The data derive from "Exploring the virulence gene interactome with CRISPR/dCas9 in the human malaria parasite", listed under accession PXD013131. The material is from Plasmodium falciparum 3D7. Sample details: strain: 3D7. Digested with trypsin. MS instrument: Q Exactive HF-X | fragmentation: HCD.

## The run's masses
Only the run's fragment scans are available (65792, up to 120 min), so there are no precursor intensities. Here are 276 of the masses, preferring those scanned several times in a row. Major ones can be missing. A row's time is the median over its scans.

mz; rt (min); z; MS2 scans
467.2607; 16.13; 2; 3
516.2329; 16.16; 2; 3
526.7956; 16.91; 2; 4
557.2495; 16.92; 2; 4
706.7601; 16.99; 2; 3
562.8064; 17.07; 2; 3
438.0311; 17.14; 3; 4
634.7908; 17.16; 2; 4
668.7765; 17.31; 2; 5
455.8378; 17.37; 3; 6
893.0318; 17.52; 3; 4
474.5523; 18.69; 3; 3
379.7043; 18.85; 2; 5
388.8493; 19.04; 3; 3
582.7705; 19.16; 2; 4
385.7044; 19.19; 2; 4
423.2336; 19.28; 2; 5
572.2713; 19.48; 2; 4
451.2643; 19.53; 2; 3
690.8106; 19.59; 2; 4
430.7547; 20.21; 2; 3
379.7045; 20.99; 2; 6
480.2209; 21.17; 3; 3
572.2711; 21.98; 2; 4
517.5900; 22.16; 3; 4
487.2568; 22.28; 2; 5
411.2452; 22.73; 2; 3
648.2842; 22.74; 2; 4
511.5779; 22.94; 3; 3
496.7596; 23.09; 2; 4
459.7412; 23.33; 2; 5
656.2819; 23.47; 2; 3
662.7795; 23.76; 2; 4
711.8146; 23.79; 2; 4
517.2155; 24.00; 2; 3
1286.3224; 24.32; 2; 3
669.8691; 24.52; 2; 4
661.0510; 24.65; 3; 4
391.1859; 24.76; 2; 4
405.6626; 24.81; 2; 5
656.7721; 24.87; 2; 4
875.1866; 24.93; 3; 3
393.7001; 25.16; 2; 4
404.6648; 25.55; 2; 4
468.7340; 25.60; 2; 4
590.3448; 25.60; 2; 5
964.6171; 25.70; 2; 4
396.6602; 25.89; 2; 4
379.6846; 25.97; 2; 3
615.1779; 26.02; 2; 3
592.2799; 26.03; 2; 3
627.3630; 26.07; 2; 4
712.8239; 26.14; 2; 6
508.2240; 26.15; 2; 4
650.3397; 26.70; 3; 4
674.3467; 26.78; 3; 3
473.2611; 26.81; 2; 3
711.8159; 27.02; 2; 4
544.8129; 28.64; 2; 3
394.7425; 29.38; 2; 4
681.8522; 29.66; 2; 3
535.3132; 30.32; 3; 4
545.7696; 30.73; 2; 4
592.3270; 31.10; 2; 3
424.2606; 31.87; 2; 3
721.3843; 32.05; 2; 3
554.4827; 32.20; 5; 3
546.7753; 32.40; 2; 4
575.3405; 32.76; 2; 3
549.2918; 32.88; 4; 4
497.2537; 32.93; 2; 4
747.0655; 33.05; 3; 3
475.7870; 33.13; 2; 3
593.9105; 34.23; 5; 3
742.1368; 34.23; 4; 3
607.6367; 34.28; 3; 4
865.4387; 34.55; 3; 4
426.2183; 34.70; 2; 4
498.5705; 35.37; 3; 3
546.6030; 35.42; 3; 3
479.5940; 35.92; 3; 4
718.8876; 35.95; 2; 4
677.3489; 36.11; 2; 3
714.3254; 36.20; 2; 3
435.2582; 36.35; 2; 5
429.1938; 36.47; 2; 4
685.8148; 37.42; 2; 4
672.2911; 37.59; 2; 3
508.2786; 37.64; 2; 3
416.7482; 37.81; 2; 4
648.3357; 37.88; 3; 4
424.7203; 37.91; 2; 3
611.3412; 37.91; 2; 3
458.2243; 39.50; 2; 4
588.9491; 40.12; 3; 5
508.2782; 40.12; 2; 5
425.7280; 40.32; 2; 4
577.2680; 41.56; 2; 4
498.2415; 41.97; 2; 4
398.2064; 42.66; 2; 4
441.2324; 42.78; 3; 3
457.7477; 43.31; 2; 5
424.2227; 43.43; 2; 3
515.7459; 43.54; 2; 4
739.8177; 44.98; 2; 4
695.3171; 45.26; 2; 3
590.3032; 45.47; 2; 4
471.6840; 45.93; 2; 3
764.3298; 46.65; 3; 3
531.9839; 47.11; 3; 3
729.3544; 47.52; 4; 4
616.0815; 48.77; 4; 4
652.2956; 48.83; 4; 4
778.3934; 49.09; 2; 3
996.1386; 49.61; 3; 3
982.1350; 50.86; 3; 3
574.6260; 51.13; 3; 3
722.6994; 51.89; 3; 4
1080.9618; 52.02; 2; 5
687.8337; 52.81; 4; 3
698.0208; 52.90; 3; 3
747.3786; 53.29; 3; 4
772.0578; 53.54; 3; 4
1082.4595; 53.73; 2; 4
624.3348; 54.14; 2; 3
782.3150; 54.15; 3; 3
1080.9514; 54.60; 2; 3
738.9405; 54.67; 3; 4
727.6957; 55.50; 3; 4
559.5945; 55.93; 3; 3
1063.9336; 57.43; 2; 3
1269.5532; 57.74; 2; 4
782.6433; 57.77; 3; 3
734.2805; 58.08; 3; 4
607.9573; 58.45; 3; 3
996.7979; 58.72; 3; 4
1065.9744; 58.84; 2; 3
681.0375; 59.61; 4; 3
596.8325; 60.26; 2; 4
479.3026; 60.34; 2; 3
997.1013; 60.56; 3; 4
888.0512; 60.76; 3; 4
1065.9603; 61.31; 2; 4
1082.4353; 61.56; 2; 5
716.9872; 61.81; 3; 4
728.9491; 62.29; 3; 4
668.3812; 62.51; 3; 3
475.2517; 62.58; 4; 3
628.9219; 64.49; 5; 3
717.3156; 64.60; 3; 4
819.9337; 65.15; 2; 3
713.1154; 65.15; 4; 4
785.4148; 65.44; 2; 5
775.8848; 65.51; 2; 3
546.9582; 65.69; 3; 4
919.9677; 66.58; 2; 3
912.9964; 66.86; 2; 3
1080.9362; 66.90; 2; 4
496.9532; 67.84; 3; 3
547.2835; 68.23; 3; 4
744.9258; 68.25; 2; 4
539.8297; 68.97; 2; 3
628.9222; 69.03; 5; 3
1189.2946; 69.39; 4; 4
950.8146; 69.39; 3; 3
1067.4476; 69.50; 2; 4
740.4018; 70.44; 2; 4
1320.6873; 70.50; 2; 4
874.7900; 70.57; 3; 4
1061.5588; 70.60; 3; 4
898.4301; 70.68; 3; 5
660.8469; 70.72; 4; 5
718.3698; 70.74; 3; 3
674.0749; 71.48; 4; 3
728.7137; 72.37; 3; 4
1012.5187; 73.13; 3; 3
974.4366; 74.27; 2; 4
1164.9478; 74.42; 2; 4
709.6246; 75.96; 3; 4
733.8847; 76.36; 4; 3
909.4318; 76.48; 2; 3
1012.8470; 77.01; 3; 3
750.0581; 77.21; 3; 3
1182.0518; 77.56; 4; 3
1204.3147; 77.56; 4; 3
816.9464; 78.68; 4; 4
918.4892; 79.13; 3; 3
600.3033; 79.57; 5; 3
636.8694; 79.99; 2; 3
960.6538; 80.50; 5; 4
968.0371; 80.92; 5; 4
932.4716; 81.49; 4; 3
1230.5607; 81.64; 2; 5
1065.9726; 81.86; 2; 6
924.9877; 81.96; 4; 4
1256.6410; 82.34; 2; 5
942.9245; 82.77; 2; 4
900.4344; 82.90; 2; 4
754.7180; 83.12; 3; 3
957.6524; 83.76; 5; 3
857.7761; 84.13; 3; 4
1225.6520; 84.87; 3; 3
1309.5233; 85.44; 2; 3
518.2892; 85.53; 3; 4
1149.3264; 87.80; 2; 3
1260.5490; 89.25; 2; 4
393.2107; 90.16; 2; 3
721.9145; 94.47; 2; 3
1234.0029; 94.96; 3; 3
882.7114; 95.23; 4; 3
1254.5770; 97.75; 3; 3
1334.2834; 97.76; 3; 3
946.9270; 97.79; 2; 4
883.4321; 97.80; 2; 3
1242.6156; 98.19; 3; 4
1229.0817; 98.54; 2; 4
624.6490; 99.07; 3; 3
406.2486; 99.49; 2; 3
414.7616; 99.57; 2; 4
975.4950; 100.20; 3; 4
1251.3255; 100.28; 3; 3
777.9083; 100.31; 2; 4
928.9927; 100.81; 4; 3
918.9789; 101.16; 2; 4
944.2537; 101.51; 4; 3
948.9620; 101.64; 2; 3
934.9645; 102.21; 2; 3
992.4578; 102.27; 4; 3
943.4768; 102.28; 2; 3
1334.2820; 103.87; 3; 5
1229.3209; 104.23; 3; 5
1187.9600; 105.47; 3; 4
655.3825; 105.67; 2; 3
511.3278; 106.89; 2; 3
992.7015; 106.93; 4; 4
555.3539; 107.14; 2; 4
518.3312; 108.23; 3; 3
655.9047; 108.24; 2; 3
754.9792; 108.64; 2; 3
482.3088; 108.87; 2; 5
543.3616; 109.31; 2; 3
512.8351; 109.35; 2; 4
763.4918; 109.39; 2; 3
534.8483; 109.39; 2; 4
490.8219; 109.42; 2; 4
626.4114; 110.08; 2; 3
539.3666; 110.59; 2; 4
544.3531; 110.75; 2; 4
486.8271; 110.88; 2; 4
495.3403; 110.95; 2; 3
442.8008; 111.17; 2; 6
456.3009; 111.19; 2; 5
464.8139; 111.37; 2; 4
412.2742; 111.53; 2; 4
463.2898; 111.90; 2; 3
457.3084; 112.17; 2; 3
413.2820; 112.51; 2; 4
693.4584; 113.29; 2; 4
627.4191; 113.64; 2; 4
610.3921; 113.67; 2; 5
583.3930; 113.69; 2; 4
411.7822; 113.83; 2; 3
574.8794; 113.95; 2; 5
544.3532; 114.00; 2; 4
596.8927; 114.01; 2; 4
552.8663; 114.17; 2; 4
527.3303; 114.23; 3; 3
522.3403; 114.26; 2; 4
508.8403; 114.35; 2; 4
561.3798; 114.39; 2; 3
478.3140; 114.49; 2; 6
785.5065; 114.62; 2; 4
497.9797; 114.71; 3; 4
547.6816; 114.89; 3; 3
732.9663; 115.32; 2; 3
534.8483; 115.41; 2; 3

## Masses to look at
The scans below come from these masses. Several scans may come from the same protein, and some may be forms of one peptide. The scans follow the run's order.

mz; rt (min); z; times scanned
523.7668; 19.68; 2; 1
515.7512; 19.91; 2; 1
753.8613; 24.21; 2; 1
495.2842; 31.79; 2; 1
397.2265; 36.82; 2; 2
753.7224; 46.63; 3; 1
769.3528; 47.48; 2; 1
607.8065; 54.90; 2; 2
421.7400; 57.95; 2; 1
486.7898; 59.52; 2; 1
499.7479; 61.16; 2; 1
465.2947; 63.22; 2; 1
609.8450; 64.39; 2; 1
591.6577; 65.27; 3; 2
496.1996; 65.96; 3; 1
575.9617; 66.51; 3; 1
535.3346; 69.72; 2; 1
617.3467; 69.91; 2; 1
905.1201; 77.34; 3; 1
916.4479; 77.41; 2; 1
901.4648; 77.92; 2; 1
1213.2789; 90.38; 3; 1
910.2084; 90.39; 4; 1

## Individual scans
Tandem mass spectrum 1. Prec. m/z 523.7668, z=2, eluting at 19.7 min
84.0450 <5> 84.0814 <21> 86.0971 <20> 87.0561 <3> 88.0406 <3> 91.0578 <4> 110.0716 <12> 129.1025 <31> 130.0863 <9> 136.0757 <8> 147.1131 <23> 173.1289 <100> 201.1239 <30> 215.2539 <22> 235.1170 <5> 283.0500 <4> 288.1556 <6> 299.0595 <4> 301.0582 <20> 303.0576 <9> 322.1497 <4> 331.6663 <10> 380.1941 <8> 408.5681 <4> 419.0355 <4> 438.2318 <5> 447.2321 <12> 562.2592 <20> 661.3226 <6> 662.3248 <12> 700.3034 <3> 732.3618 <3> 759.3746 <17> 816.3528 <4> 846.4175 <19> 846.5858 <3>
Peptide call: SISPHSYQK (99%)
Protein: Rhoptry-associated membrane antigen (PF3D7_0707300, C0H4M0)
Ion assignments:
- 173.1289: a(2)
- 129.1025: y(1)-H2O
- 201.1239: b(2)
- 147.1131: y(1)
- 84.0814: imm. K-NH3
- 86.0971: imm. L/I
- 846.4175: y(7)
- 759.3746: y(6)
- 110.0716: imm. H
- 662.3248: y(5)
- 331.6663: y(5)^2+
- 130.0863: y(1)-NH3
- 136.0757: imm. Y
- 380.1941: y(6)^2+
- 288.1556: b(3)
- 438.2318: y(3)
- 235.1170: int(PH)
- 84.0450: imm. Q-NH3
- 322.1497: int(SPH)

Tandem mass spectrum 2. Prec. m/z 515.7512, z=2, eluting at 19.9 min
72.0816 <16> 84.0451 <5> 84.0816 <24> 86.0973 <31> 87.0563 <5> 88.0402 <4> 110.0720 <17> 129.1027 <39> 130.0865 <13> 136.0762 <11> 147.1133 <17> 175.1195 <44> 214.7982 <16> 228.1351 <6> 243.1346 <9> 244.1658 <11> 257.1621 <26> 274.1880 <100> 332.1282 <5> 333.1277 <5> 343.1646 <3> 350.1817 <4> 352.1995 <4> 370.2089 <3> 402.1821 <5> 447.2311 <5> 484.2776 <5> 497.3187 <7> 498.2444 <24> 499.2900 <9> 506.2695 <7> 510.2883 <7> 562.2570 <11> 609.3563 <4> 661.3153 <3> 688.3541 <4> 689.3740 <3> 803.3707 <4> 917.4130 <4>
Peptide call: LNDFHEQK (95%)
Protein: 26S proteasome regulatory subunit RPN11, putative (PF3D7_1368100, Q8ID28)
Ion assignments:
- 129.1027: y(1)-H2O
- 86.0973: imm. L/I
- 257.1621: y(2)-H2O
- 84.0816: imm. K-NH3
- 110.0720: imm. H
- 147.1133: y(1)
- 130.0865: y(1)-NH3
- 228.1351: b(2)
- 84.0451: imm. E-H2O
- 87.0563: imm. N
- 803.3707: y(6)
- 917.4130: y(7)
- 88.0402: imm. D
- 343.1646: b(3)

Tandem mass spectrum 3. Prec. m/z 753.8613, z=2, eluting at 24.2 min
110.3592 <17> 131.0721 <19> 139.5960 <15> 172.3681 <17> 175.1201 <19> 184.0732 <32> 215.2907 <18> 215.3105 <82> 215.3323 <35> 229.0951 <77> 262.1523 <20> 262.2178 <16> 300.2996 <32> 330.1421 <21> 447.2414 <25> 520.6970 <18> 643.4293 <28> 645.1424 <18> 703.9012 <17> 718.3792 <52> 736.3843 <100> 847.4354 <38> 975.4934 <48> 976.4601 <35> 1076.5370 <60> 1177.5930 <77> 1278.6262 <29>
Peptide call: NNTTTQETNQLSR (99%)
Protein: Uncharacterized protein (PF3D7_0108100, Q8I260)
Ion assignments:
- 1177.5930: y(10)
- 229.0951: b(2)
- 1076.5370: y(9)
- 718.3792: y(6)
- 975.4934: y(8)
- 847.4354: y(7)
- 1278.6262: y(11)
- 330.1421: b(3)
- 262.1523: y(2)
- 175.1201: y(1)

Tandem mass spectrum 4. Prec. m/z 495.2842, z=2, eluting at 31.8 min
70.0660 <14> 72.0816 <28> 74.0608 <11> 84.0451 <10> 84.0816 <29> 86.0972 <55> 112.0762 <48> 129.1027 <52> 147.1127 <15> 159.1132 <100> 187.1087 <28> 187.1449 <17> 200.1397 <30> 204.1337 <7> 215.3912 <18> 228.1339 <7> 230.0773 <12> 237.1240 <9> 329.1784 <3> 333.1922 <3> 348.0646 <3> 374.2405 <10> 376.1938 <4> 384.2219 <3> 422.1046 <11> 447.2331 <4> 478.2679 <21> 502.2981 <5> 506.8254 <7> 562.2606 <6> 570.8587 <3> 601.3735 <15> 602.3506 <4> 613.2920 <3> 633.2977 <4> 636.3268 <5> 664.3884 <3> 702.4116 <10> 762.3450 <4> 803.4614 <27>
Peptide call: SVTTVQGLGK (99%)
Protein: Translation initiation factor SUI1, putative (PF3D7_1243600, Q8I4Z4)
Ion assignments:
- 159.1132: a(2)
- 86.0972: imm. L/I
- 129.1027: y(1)-H2O
- 200.1397: int(VQ-CO)
- 84.0816: imm. K-NH3
- 187.1087: b(2)
- 72.0816: imm. V
- 803.4614: y(8)
- 147.1127: y(1)
- 601.3735: y(6)
- 74.0608: imm. T
- 84.0451: imm. Q-NH3
- 374.2405: y(4)
- 702.4116: y(7)
- 228.1339: int(VQ)
- 204.1337: y(2)
- 502.2981: y(5)

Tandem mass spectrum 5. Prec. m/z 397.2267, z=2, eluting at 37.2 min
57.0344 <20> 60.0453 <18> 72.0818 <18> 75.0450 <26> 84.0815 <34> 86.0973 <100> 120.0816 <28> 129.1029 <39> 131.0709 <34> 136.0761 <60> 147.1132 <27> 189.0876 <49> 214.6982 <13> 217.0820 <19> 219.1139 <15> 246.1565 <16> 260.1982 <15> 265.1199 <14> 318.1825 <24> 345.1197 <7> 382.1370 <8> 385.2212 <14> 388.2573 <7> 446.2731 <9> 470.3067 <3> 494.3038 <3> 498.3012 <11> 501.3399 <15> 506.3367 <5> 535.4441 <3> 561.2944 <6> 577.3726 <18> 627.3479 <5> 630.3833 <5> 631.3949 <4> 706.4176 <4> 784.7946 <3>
Peptide call: SEAFVIK (90%); or SEAFVLK (10%)
The sequence fits with Ile and with Leu.
Protein: Uncharacterized protein (PF3D7_1105300, Q8IIU9)
Ion assignments (top candidate):
- 86.0973: imm. L/I
- 189.0876: a(2)
- 129.1029: y(1)-H2O
- 84.0815: imm. K-NH3
- 120.0816: imm. F
- 147.1132: y(1)
- 318.1825: int(AFV)
- 217.0820: b(2)
- 72.0818: imm. V
- 60.0453: a(1)
- 577.3726: y(5)
- 260.1982: y(2)
- 219.1139: int(AF)
- 506.3367: y(4)
- 706.4176: y(6)

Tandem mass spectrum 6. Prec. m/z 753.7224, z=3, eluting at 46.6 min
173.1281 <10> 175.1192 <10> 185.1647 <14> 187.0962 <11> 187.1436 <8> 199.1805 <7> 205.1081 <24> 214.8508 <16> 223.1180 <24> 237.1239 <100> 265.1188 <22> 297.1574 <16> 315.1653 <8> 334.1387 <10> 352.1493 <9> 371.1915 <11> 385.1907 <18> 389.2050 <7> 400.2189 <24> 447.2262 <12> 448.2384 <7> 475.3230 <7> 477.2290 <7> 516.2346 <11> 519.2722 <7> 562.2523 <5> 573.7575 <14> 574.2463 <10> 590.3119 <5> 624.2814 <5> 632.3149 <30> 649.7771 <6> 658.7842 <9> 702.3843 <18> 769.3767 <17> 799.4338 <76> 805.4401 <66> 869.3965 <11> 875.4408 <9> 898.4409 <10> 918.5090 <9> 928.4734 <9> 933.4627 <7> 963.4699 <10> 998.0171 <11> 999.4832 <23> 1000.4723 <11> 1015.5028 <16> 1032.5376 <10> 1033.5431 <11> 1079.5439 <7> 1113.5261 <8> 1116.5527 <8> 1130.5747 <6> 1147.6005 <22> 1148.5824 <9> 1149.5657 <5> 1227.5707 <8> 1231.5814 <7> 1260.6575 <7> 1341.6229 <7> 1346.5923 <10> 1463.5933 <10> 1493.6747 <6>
Peptide call: TYSIKYNEIDNISNESIKK (99%)
Protein: DnaJ protein, putative (PF3D7_0823800, Q8IB72)
Ion assignments:
- 237.1239: a(2)
- 805.4401: y(7)
- 999.4832: b(8)
- 265.1188: b(2)
- 1147.6005: y(10)
- 447.2262: b(4)-H2O
- 998.0171: y(17)^2+
- 334.1387: b(3)-H2O
- 918.5090: y(8)
- 352.1493: b(3)
- 1227.5707: b(10)
- 315.1653: int(NIS)
- 1341.6229: b(11)
- 475.3230: y(4)
- 1079.5439: y(18)^2+
- 1260.6575: y(11)
- 1130.5747: y(10)-NH3
Probably co-isolated: NRDFVHFDDTSEPPTETVR, 3+, precursor 754.69. Ions: y(1) 175.1192, b(5) 632.3149, y(8) 928.4734, y(9) 1015.5028, y(10) 1116.5527, y(11) 1231.5814, y(12) 1346.5923, y(13) 1493.6747

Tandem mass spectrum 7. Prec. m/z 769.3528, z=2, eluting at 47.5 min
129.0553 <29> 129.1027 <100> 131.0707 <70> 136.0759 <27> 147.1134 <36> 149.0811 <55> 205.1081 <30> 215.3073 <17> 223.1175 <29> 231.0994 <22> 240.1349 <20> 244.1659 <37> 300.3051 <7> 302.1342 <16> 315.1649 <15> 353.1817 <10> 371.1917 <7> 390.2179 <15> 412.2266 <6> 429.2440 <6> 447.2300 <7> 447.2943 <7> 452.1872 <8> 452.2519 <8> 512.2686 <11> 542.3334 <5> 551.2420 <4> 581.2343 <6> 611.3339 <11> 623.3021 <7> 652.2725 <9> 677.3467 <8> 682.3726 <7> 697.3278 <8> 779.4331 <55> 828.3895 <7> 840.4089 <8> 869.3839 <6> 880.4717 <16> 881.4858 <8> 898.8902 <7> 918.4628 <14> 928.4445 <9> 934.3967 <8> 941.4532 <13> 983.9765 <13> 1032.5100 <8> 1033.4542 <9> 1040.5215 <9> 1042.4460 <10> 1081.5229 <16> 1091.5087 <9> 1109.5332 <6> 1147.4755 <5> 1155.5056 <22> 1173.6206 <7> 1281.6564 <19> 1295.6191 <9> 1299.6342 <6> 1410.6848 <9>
Peptide call: no reliable match
Part of the spectrum fits: KESLYNDFIANPK, 2+, precursor 769.90. Ions: y(1) 147.1134, y(2) 244.1659, y(4) 429.2440, y(5) 542.3334, y(8) 918.4628, b(11) 1295.6191, y(12) 1410.6848

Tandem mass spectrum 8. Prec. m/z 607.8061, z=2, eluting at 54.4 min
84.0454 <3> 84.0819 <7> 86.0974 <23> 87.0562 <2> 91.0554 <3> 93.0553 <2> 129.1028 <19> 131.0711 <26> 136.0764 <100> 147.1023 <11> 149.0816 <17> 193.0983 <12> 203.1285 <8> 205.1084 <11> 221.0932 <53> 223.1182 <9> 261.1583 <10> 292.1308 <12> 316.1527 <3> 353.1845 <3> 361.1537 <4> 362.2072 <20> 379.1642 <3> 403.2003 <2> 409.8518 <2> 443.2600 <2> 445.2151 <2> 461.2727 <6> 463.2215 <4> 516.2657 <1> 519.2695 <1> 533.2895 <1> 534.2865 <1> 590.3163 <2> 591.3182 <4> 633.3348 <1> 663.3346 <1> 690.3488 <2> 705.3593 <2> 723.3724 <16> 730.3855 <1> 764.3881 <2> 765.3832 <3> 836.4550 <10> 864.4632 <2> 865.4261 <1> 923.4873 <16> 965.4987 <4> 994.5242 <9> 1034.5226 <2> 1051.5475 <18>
Peptide call: YGASLDFVTNK (99%)
Protein: Eukaryotic peptide chain release factor subunit 1 (PF3D7_0212300, O96203)
Ion assignments:
- 136.0764: imm. Y
- 221.0932: b(2)
- 86.0974: imm. L/I
- 362.2072: y(3)
- 129.1028: y(1)-H2O
- 1051.5475: y(10)
- 723.3724: y(6)
- 923.4873: y(8)
- 193.0983: a(2)
- 292.1308: b(3)
- 836.4550: y(7)
- 261.1583: y(2)
- 994.5242: y(9)
- 84.0819: imm. K-NH3
- 461.2727: y(4)
- 361.1537: b(4)-H2O
- 463.2215: int(SLDF)
- 591.3182: y(5)-NH3
- 353.1845: y(6)-H2O^2+
- 316.1527: int(SLD)
- 379.1642: b(4)
- 87.0562: imm. N
- 1034.5226: y(10)-NH3
- 705.3593: y(6)-H2O
- 443.2600: y(4)-H2O

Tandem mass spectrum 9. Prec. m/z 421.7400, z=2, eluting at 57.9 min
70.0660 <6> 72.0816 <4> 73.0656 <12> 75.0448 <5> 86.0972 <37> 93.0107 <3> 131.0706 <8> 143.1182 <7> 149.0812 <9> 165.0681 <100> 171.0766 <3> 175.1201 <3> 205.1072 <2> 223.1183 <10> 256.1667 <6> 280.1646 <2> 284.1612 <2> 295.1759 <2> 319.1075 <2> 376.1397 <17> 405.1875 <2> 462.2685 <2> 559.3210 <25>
Peptide call: (ac)-AGIPSSLR (99%)
Protein: 26S proteasome regulatory subunit RPN11, putative (PF3D7_1368100, Q8ID28)
Ion assignments:
- 86.0972: imm. L/I
- 559.3210: y(5)
- 256.1667: a(3)
- 70.0660: imm. P
- 175.1201: y(1)
- 171.0766: b(2)
- 280.1646: y(5)^2+
- 462.2685: y(4)
- 284.1612: b(3)

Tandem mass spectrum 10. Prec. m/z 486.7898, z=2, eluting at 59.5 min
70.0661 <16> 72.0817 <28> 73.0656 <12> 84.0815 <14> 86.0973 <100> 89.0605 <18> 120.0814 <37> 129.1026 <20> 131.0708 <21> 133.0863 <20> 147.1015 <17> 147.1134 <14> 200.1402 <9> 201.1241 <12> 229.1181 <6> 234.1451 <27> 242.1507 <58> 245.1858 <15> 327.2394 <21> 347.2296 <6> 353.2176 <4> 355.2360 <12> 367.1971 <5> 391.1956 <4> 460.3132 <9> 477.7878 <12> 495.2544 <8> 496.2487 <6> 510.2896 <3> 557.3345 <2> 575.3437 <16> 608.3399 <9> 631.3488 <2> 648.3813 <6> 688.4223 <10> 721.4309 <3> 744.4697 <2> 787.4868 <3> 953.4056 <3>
Peptide call: QGVIDLISK (99%)
Protein: Putative E3 ubiquitin-protein ligase protein PFF1365c (PFF1365c, C6KTB7)
Ion assignments:
- 86.0973: imm. L/I
- 72.0817: imm. V
- 234.1451: y(2)
- 129.1026: y(1)-H2O
- 575.3437: y(5)
- 84.0815: imm. K-NH3
- 147.1134: y(1)
- 477.7878: precursor-H2O^2+
- 201.1241: int(IS)
- 688.4223: y(6)
- 608.3399: b(6)-H2O
- 460.3132: y(4)
- 495.2544: b(5)-H2O
- 229.1181: int(ID)
- 496.2487: b(5)-NH3
- 347.2296: y(3)
- 787.4868: y(7)
- 721.4309: b(7)-H2O
- 557.3345: y(5)-H2O

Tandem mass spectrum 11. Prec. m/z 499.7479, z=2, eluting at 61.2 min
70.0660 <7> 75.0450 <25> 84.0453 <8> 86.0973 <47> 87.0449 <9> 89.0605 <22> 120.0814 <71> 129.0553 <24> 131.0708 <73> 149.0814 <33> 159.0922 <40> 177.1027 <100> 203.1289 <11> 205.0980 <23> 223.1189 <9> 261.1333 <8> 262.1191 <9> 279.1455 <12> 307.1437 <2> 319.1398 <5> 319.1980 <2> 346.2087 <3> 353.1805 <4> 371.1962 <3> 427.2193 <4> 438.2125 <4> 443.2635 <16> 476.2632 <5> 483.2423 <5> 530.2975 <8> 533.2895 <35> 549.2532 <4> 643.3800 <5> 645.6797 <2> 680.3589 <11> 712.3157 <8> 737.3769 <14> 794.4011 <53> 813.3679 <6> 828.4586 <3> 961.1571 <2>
Peptide call: GFGGFGGMLR (99%)
Protein: Eukaryotic peptide chain release factor subunit 1 (PF3D7_0212300, O96203)
Ion assignments:
- 177.1027: a(2)
- 120.0814: imm. F
- 794.4011: y(8)
- 86.0973: imm. L/I
- 533.2895: y(5)
- 205.0980: b(2)
- 737.3769: y(7)
- 680.3589: y(6)
- 262.1191: b(3)
- 476.2632: y(4)
- 319.1398: b(4)

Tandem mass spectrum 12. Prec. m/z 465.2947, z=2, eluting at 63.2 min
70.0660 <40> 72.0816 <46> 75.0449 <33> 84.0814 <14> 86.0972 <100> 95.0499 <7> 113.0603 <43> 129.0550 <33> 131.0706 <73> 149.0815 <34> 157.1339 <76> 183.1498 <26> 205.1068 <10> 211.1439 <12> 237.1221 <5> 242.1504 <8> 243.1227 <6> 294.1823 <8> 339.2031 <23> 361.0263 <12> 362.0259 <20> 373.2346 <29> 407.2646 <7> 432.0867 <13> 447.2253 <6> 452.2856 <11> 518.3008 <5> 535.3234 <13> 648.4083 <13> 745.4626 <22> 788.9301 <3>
Peptide call: AIPIQIFK (99%)
Protein: DNA-directed DNA polymerase (PF3D7_0630300, C6KTD8)
Ion assignments:
- 86.0972: imm. L/I
- 157.1339: a(2)
- 70.0660: imm. P
- 373.2346: y(6)^2+
- 183.1498: int(IP-CO)
- 339.2031: int(PIQ)
- 745.4626: y(6)
- 84.0814: imm. K-NH3
- 648.4083: y(5)
- 535.3234: y(4)
- 211.1439: int(IP)
- 452.2856: int(IPIQ)
- 242.1504: int(IQ)
- 294.1823: y(2)
- 407.2646: y(3)
- 518.3008: y(4)-NH3

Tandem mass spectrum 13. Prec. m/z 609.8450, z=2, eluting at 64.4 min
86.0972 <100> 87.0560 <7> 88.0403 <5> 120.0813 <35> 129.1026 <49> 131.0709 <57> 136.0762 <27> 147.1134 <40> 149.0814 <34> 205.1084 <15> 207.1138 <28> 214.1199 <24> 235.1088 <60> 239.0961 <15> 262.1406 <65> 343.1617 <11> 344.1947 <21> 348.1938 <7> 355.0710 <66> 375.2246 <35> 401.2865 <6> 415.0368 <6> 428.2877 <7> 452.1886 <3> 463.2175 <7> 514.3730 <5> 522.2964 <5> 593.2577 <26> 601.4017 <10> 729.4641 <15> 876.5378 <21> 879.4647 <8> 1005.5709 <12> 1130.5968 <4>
Peptide call: VNEFQSILIR (99%)
Protein: Uncharacterized protein (PF3D7_1312700, Q8IEJ5)
Ion assignments:
- 86.0972: imm. L/I
- 120.0813: imm. F
- 214.1199: b(2)
- 876.5378: y(7)
- 729.4641: y(6)
- 1005.5709: y(8)
- 343.1617: b(3)
- 601.4017: y(5)
- 87.0560: imm. N
- 401.2865: y(3)
- 514.3730: y(4)

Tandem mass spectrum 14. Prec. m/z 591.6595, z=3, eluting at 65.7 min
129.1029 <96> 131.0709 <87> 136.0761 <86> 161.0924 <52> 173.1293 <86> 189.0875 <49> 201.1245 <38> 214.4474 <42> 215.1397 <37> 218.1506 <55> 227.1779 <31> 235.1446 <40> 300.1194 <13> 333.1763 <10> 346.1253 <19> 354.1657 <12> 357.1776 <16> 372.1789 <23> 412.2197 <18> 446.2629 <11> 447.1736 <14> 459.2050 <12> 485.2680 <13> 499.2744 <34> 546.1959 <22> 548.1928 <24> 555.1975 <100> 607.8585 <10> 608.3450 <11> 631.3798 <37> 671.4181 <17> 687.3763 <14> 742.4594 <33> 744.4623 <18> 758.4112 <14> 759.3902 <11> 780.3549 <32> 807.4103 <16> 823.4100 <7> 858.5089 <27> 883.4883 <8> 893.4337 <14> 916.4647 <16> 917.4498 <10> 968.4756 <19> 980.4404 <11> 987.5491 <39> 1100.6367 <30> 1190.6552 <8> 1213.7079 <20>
Peptide call: TSEEILLENIGKIDAK (99%)
Protein: 26S proteasome regulatory subunit RPN11, putative (PF3D7_1368100, Q8ID28)
Ion assignments:
- 129.1029: y(1)-H2O
- 218.1506: y(2)
- 161.0924: a(2)
- 189.0875: b(2)
- 987.5491: y(9)
- 201.1245: y(2)-NH3
- 631.3798: y(6)
- 1100.6367: y(10)
- 858.5089: y(8)
- 372.1789: int(EEI)
- 1213.7079: y(11)
- 346.1253: int(SEE)
- 744.4623: y(7)
- 357.1776: int(LEN)
- 447.1736: b(4)
- 485.2680: y(9)-H2O^2+
- 300.1194: b(3)-H2O
- 354.1657: int(EEI-H2O)
- 446.2629: y(4)
- 333.1763: y(3)

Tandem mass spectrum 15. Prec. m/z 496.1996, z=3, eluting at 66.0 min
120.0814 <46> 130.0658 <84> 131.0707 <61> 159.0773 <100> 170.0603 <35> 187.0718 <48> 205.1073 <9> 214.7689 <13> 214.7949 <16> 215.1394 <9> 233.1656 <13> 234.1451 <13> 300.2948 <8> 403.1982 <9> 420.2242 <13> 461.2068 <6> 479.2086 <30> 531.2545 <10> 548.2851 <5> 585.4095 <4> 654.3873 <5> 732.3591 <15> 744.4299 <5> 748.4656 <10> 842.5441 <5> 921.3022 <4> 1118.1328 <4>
Peptide call: unidentified

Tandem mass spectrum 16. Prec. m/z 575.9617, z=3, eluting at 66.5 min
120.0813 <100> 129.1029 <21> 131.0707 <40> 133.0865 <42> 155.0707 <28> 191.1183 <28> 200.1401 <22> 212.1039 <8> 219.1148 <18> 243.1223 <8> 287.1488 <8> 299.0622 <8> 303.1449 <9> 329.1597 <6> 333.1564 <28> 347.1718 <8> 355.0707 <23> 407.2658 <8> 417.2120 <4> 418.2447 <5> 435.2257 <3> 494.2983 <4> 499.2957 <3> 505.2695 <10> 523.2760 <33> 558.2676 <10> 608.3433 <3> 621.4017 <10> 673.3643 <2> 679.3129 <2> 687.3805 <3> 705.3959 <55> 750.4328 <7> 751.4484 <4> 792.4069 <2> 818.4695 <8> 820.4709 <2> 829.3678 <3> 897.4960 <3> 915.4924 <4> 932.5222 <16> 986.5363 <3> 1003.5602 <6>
Peptide call: NIKDEDNFETIFLK (75%)
Protein: Transcription factor with AP2 domain(S) (PF3D7_0212100, O96201), if the peptide is right
Ion assignments:
- 120.0813: imm. F
- 200.1401: a(2)
- 129.1029: y(1)-H2O
- 621.4017: y(5)
- 407.2658: y(3)
- 750.4328: y(6)
- 829.3678: b(7)
- 897.4960: y(7)

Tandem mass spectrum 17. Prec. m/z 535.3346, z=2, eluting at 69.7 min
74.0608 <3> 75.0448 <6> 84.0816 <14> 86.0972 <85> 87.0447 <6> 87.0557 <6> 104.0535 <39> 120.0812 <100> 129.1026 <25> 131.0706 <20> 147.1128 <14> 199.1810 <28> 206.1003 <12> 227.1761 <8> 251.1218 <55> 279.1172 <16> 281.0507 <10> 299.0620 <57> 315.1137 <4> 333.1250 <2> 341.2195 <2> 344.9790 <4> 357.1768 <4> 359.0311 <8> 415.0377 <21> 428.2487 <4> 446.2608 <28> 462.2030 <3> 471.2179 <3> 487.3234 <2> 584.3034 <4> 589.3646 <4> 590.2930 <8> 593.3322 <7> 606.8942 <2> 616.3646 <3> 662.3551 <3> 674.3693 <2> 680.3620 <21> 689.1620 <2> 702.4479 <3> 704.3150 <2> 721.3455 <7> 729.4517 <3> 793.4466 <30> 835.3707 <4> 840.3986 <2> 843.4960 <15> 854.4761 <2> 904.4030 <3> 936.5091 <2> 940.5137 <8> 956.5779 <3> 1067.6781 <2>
Peptide call: ILNIENIIK (99%)
Protein: Uncharacterized protein (PF3D7_0616300, C6KT04)
Ion assignments:
- 86.0972: imm. L/I
- 793.4466: b(7)-NH3
- 199.1810: a(2)
- 129.1026: y(1)-H2O
- 680.3620: b(6)-NH3
- 843.4960: y(7)
- 147.1128: y(1)
- 84.0816: imm. K-NH3
- 227.1761: b(2)
- 87.0557: imm. N
- 357.1768: int(NIE)
- 956.5779: y(8)
- 471.2179: int(NIEN)
- 616.3646: y(5)
- 729.4517: y(6)
- 341.2195: b(3)
- 487.3234: y(4)

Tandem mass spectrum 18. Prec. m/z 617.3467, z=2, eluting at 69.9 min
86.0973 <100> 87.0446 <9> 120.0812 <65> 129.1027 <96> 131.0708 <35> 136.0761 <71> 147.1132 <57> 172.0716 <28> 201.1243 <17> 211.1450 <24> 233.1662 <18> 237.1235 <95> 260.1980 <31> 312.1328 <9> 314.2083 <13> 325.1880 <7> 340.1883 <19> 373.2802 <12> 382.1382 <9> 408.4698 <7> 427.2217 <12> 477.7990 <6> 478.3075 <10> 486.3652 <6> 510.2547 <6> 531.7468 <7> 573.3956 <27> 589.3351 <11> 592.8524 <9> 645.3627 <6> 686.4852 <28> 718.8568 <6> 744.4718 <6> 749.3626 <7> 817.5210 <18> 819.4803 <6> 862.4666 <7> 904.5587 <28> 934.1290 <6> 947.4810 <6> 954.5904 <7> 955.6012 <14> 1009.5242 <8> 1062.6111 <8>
Peptide call: GNGTSMISLIIK (99%)
Protein: Eukaryotic peptide chain release factor subunit 1 (PF3D7_0212300, O96203)
Ion assignments:
- 86.0973: imm. L/I
- 129.1027: y(1)-H2O
- 147.1132: y(1)
- 260.1980: y(2)
- 686.4852: y(6)
- 172.0716: b(2)
- 904.5587: y(8)
- 573.3956: y(5)
- 817.5210: y(7)
- 314.2083: int(ISL)
- 373.2802: y(3)
- 312.1328: b(4)-H2O
- 1062.6111: y(10)
- 486.3652: y(4)

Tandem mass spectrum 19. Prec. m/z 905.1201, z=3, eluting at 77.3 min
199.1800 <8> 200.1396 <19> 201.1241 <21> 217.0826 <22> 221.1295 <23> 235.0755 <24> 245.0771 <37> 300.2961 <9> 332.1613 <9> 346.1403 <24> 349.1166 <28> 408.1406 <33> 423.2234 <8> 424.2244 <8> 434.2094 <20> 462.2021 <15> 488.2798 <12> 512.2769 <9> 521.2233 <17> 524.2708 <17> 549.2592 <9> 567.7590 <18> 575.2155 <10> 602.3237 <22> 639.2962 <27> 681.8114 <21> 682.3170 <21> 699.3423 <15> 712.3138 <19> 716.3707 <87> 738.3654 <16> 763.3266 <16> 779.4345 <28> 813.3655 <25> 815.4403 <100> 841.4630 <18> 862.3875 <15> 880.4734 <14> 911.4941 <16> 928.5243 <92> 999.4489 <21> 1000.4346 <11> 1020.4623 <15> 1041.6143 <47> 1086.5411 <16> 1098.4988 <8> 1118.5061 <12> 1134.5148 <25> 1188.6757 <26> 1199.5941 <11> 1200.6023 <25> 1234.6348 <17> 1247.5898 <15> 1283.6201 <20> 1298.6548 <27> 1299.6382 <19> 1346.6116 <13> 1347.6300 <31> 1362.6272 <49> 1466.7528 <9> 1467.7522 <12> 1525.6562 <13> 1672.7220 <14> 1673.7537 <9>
Peptide call: DEYLKENQNIDYFILVNNNQVK (99%)
Protein: DnaJ protein, putative (PF3D7_0823800, Q8IB72)
Ion assignments:
- 815.4403: y(7)
- 928.5243: y(8)
- 716.3707: y(6)
- 1362.6272: b(11)
- 1041.6143: y(9)
- 245.0771: b(2)
- 408.1406: b(3)
- 1188.6757: y(10)
- 1134.5148: b(9)
- 602.3237: y(5)
- 217.0826: a(2)
- 682.3170: b(11)^2+ 13C
- 681.8114: b(11)^2+
- 567.7590: b(9)^2+
- 521.2233: b(4)
- 911.4941: y(15)^2+
- 699.3423: y(6)-NH3
- 1020.4623: b(8)
- 1247.5898: b(10)
- 1672.7220: b(13)
- 1525.6562: b(12)
- 488.2798: y(4)
- 1467.7522: y(12) 13C
- 1466.7528: y(12)
- 424.2244: int(YFI)
Probably co-isolated: SM(ox)NIM(ox)NSFLVDTFEK, 2+, precursor 904.42. Ions: b(2) 235.0755, b(3) 349.1166, y(3) 423.2234, b(4) 462.2021, y(4) 524.2708, y(5) 639.2962, y(6) 738.3654, y(10) 1199.5941

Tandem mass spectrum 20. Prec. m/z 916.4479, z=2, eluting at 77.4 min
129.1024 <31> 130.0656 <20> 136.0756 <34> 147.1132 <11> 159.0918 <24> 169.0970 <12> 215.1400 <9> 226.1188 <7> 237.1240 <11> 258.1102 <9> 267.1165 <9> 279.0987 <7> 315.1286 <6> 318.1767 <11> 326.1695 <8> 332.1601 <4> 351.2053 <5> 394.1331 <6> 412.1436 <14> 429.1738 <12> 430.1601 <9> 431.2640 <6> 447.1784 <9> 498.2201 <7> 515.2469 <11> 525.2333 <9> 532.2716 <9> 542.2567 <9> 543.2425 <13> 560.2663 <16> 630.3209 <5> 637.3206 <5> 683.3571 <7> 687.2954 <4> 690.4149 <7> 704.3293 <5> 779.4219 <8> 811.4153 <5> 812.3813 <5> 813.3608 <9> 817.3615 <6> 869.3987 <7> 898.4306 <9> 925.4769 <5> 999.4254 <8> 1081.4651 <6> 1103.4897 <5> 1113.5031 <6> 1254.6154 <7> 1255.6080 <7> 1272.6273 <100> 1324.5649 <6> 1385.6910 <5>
Peptide call: SSGTNIPSYLENFQFK (90%)
Protein: ATP-dependent RNA helicase (PF3D7_1021500, Q8IJI8)
Ion assignments:
- 1272.6273: y(10)
- 136.0756: imm. Y
- 129.1024: y(1)-H2O
- 560.2663: b(6)
- 543.2425: b(6)-NH3
- 429.1738: b(5)-H2O
- 147.1132: y(1)
- 430.1601: b(5)-NH3
- 532.2716: a(6)
- 447.1784: b(5)
- 542.2567: b(6)-H2O
- 1255.6080: y(10)-NH3
- 683.3571: y(5)
- 1254.6154: y(10)-H2O
- 315.1286: b(4)-H2O
- 925.4769: y(7)
- 812.3813: y(6)
- 1385.6910: y(11)

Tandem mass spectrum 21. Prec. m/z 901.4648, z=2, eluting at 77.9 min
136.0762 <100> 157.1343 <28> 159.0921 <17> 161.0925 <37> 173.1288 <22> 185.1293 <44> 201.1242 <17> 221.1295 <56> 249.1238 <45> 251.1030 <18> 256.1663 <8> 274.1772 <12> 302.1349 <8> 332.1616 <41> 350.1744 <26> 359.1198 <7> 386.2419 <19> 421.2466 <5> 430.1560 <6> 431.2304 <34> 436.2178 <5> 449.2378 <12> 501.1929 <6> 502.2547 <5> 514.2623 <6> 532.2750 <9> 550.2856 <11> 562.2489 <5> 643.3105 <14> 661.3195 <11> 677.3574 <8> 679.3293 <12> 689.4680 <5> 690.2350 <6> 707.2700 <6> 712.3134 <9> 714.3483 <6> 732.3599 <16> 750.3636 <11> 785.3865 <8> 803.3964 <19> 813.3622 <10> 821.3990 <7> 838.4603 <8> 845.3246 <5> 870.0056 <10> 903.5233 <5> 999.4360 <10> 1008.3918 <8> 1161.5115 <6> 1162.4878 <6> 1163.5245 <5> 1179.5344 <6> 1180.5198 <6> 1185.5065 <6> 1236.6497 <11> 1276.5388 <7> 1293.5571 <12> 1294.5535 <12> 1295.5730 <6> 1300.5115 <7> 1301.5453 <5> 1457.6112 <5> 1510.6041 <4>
Peptide call: SISNYGEFLLLQSSSR isolated at M+1 (30%)
Protein: Putative E3 ubiquitin-protein ligase protein PFF1365c (PFF1365c, C6KTB7), if the peptide is right
Ion assignments:
- 136.0762: imm. Y
- 332.1616: y(3)-NH3
- 173.1288: a(2)
- 201.1242: b(2)
- 1236.6497: y(11)
- 677.3574: y(6)
- 903.5233: y(8)
- 436.2178: y(4)

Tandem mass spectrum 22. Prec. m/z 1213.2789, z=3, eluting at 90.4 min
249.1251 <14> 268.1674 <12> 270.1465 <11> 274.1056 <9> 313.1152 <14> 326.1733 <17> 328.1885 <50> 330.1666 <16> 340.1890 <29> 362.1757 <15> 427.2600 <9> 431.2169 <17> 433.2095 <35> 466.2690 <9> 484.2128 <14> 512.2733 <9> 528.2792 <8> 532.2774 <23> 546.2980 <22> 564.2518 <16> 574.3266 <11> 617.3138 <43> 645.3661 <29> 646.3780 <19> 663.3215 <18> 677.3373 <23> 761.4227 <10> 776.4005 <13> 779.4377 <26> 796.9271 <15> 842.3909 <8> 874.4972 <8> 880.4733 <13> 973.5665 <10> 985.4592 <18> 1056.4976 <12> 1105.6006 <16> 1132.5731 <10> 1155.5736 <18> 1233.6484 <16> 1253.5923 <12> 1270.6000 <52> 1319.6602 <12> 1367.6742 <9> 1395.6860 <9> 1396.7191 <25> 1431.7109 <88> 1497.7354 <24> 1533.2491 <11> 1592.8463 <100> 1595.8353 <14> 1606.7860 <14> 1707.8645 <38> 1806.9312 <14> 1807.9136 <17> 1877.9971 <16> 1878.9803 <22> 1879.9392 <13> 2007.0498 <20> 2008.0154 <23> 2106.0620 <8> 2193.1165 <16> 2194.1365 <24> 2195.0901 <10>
Peptide call: IVDVFAMPQSGNSVSVEAVDPVYQTNMLEELKK (99%)
Protein: 26S proteasome regulatory subunit RPN11, putative (PF3D7_1368100, Q8ID28)
Ion assignments:
- 1592.8463: y(13)
- 1431.7109: y(26)^2+
- 328.1885: b(3)
- 1707.8645: y(14)
- 433.2095: int(DVFA)
- 645.3661: b(6)
- 1396.7191: y(11)
- 2194.1365: y(19) 13C
- 2007.0498: y(17)
- 646.3780: y(5)
- 1233.6484: y(10)
- 1877.9971: y(16)
- 1105.6006: y(9)
- 2193.1165: y(19)
- 796.9271: y(13)^2+
- 362.1757: int(DVF)
- 1806.9312: y(15)
- 776.4005: b(7)
- 574.3266: b(5)
- 427.2600: b(4)
- 2106.0620: y(18)

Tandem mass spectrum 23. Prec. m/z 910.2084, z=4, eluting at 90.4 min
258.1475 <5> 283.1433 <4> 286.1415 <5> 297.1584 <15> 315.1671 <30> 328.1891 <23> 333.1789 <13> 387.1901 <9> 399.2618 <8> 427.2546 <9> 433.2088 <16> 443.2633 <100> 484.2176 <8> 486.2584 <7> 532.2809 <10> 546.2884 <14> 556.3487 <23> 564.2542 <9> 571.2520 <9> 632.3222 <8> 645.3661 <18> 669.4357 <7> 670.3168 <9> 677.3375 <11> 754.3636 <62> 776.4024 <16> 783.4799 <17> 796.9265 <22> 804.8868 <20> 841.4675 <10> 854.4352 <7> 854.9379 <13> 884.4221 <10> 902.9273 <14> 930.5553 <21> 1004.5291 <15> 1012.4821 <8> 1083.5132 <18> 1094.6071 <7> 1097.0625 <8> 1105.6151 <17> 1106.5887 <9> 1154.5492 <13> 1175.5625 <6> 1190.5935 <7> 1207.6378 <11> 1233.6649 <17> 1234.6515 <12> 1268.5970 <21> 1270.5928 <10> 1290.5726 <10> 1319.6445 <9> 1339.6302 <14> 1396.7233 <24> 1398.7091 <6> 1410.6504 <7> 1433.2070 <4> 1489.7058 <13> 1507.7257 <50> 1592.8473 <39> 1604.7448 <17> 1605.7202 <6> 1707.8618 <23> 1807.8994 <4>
The same neutral mass as scan 22, in a different charge state and at about the same time. The peaks in common include that scan's b(4), b(6), b(7), y(10), y(11), y(13), y(13)^2+ and y(14).
Peptide call: IVDVFAMPQSGNSVSVEAVDPVYQTNMLEELKK (90%)
Protein: 26S proteasome regulatory subunit RPN11, putative (PF3D7_1368100, Q8ID28)
Ion assignments:
- 1592.8473: y(13)
- 1396.7233: y(11)
- 1707.8618: y(14)
- 328.1891: b(3)
- 796.9265: y(13)^2+
- 645.3661: b(6)
- 1233.6649: y(10)
- 433.2088: int(DVFA)
- 776.4024: b(7)
- 1004.5291: y(8)
- 854.9379: y(14)^2+ 13C
- 571.2520: int(PQSGNS)
- 427.2546: b(4)
- 387.1901: int(SVEA)
- 1097.0625: y(19)^2+
- 399.2618: a(4)
- 484.2176: int(PQSGN)
- 854.4352: y(14)^2+
- 1175.5625: y(32)^3+
- 286.1415: int(AVD)
Probably co-isolated: EIDKLIEFTTSNENYFNILPQAK, 3+, precursor 909.80. Ions: y(4) 443.2633, b(4) 486.2584, y(5) 556.3487, y(6) 669.4357, y(7) 783.4799, b(7) 841.4675

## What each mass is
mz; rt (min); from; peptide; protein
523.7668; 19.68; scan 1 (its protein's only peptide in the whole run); SISPHSYQK; Rhoptry-associated membrane antigen (C0H4M0) (rests on one peptide)
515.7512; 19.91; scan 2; LNDFHEQK; 26S proteasome regulatory subunit RPN11, putative (Q8ID28)
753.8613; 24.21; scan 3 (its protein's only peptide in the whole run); NNTTTQETNQLSR; Uncharacterized protein (Q8I260) (rests on one peptide)
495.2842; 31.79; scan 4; SVTTVQGLGK; Translation initiation factor SUI1, putative (Q8I4Z4)
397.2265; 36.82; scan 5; SEAFVIK; Uncharacterized protein (Q8IIU9)
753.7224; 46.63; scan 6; TYSIKYNEIDNISNESIKK; DnaJ protein, putative (Q8IB72)
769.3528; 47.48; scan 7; not assigned; -
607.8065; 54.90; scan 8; YGASLDFVTNK; Eukaryotic peptide chain release factor subunit 1 (O96203)
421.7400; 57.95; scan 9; (ac)-AGIPSSLR; 26S proteasome regulatory subunit RPN11, putative (Q8ID28)
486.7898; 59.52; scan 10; QGVIDLISK; PFF1365c
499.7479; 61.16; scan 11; GFGGFGGMLR; Eukaryotic peptide chain release factor subunit 1 (O96203)
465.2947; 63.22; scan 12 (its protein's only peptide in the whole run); AIPIQIFK; DNA-directed DNA polymerase (C6KTD8) (rests on one peptide)
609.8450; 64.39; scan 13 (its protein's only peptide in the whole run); VNEFQSILIR; Uncharacterized protein (Q8IEJ5) (rests on one peptide)
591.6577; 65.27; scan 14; TSEEILLENIGKIDAK; 26S proteasome regulatory subunit RPN11, putative (Q8ID28)
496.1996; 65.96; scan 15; not assigned; -
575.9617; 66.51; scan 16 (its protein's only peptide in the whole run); NIKDEDNFETIFLK (uncertain); Transcription factor with AP2 domain(S) (O96201), if the peptide is right (rests on one peptide)
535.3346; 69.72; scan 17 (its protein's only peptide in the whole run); ILNIENIIK; Uncharacterized protein (C6KT04) (rests on one peptide)
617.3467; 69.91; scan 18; GNGTSMISLIIK; Eukaryotic peptide chain release factor subunit 1 (O96203)
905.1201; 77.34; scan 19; DEYLKENQNIDYFILVNNNQVK; DnaJ protein, putative (Q8IB72)
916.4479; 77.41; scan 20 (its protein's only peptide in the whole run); SSGTNIPSYLENFQFK; ATP-dependent RNA helicase (Q8IJI8) (rests on one peptide)
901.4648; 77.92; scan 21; SISNYGEFLLLQSSSR isolated at M+1 (only a guess); PFF1365c, if the peptide is right
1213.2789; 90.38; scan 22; IVDVFAMPQSGNSVSVEAVDPVYQTNMLEELKK; 26S proteasome regulatory subunit RPN11, putative (Q8ID28)
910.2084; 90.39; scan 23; IVDVFAMPQSGNSVSVEAVDPVYQTNMLEELKK; 26S proteasome regulatory subunit RPN11, putative (Q8ID28)

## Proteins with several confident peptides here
- Scans 2, 9, 14, 22 and 23: 4 peptides of 26S proteasome regulatory subunit RPN11, putative (PF3D7_1368100, Q8ID28). These scans cover residues 2-9, 71-103, 233-240 and 268-283 of its 311 residues.
- Scans 6 and 19: 2 peptides of DnaJ protein, putative (PF3D7_0823800, Q8IB72). These scans cover residues 355-373 and 387-408 of its 655 residues.
- Scans 8, 11 and 18: 3 peptides of Eukaryotic peptide chain release factor subunit 1 (PF3D7_0212300, O96203). These scans cover residues 25-36, 379-389 and 399-408 of its 427 residues.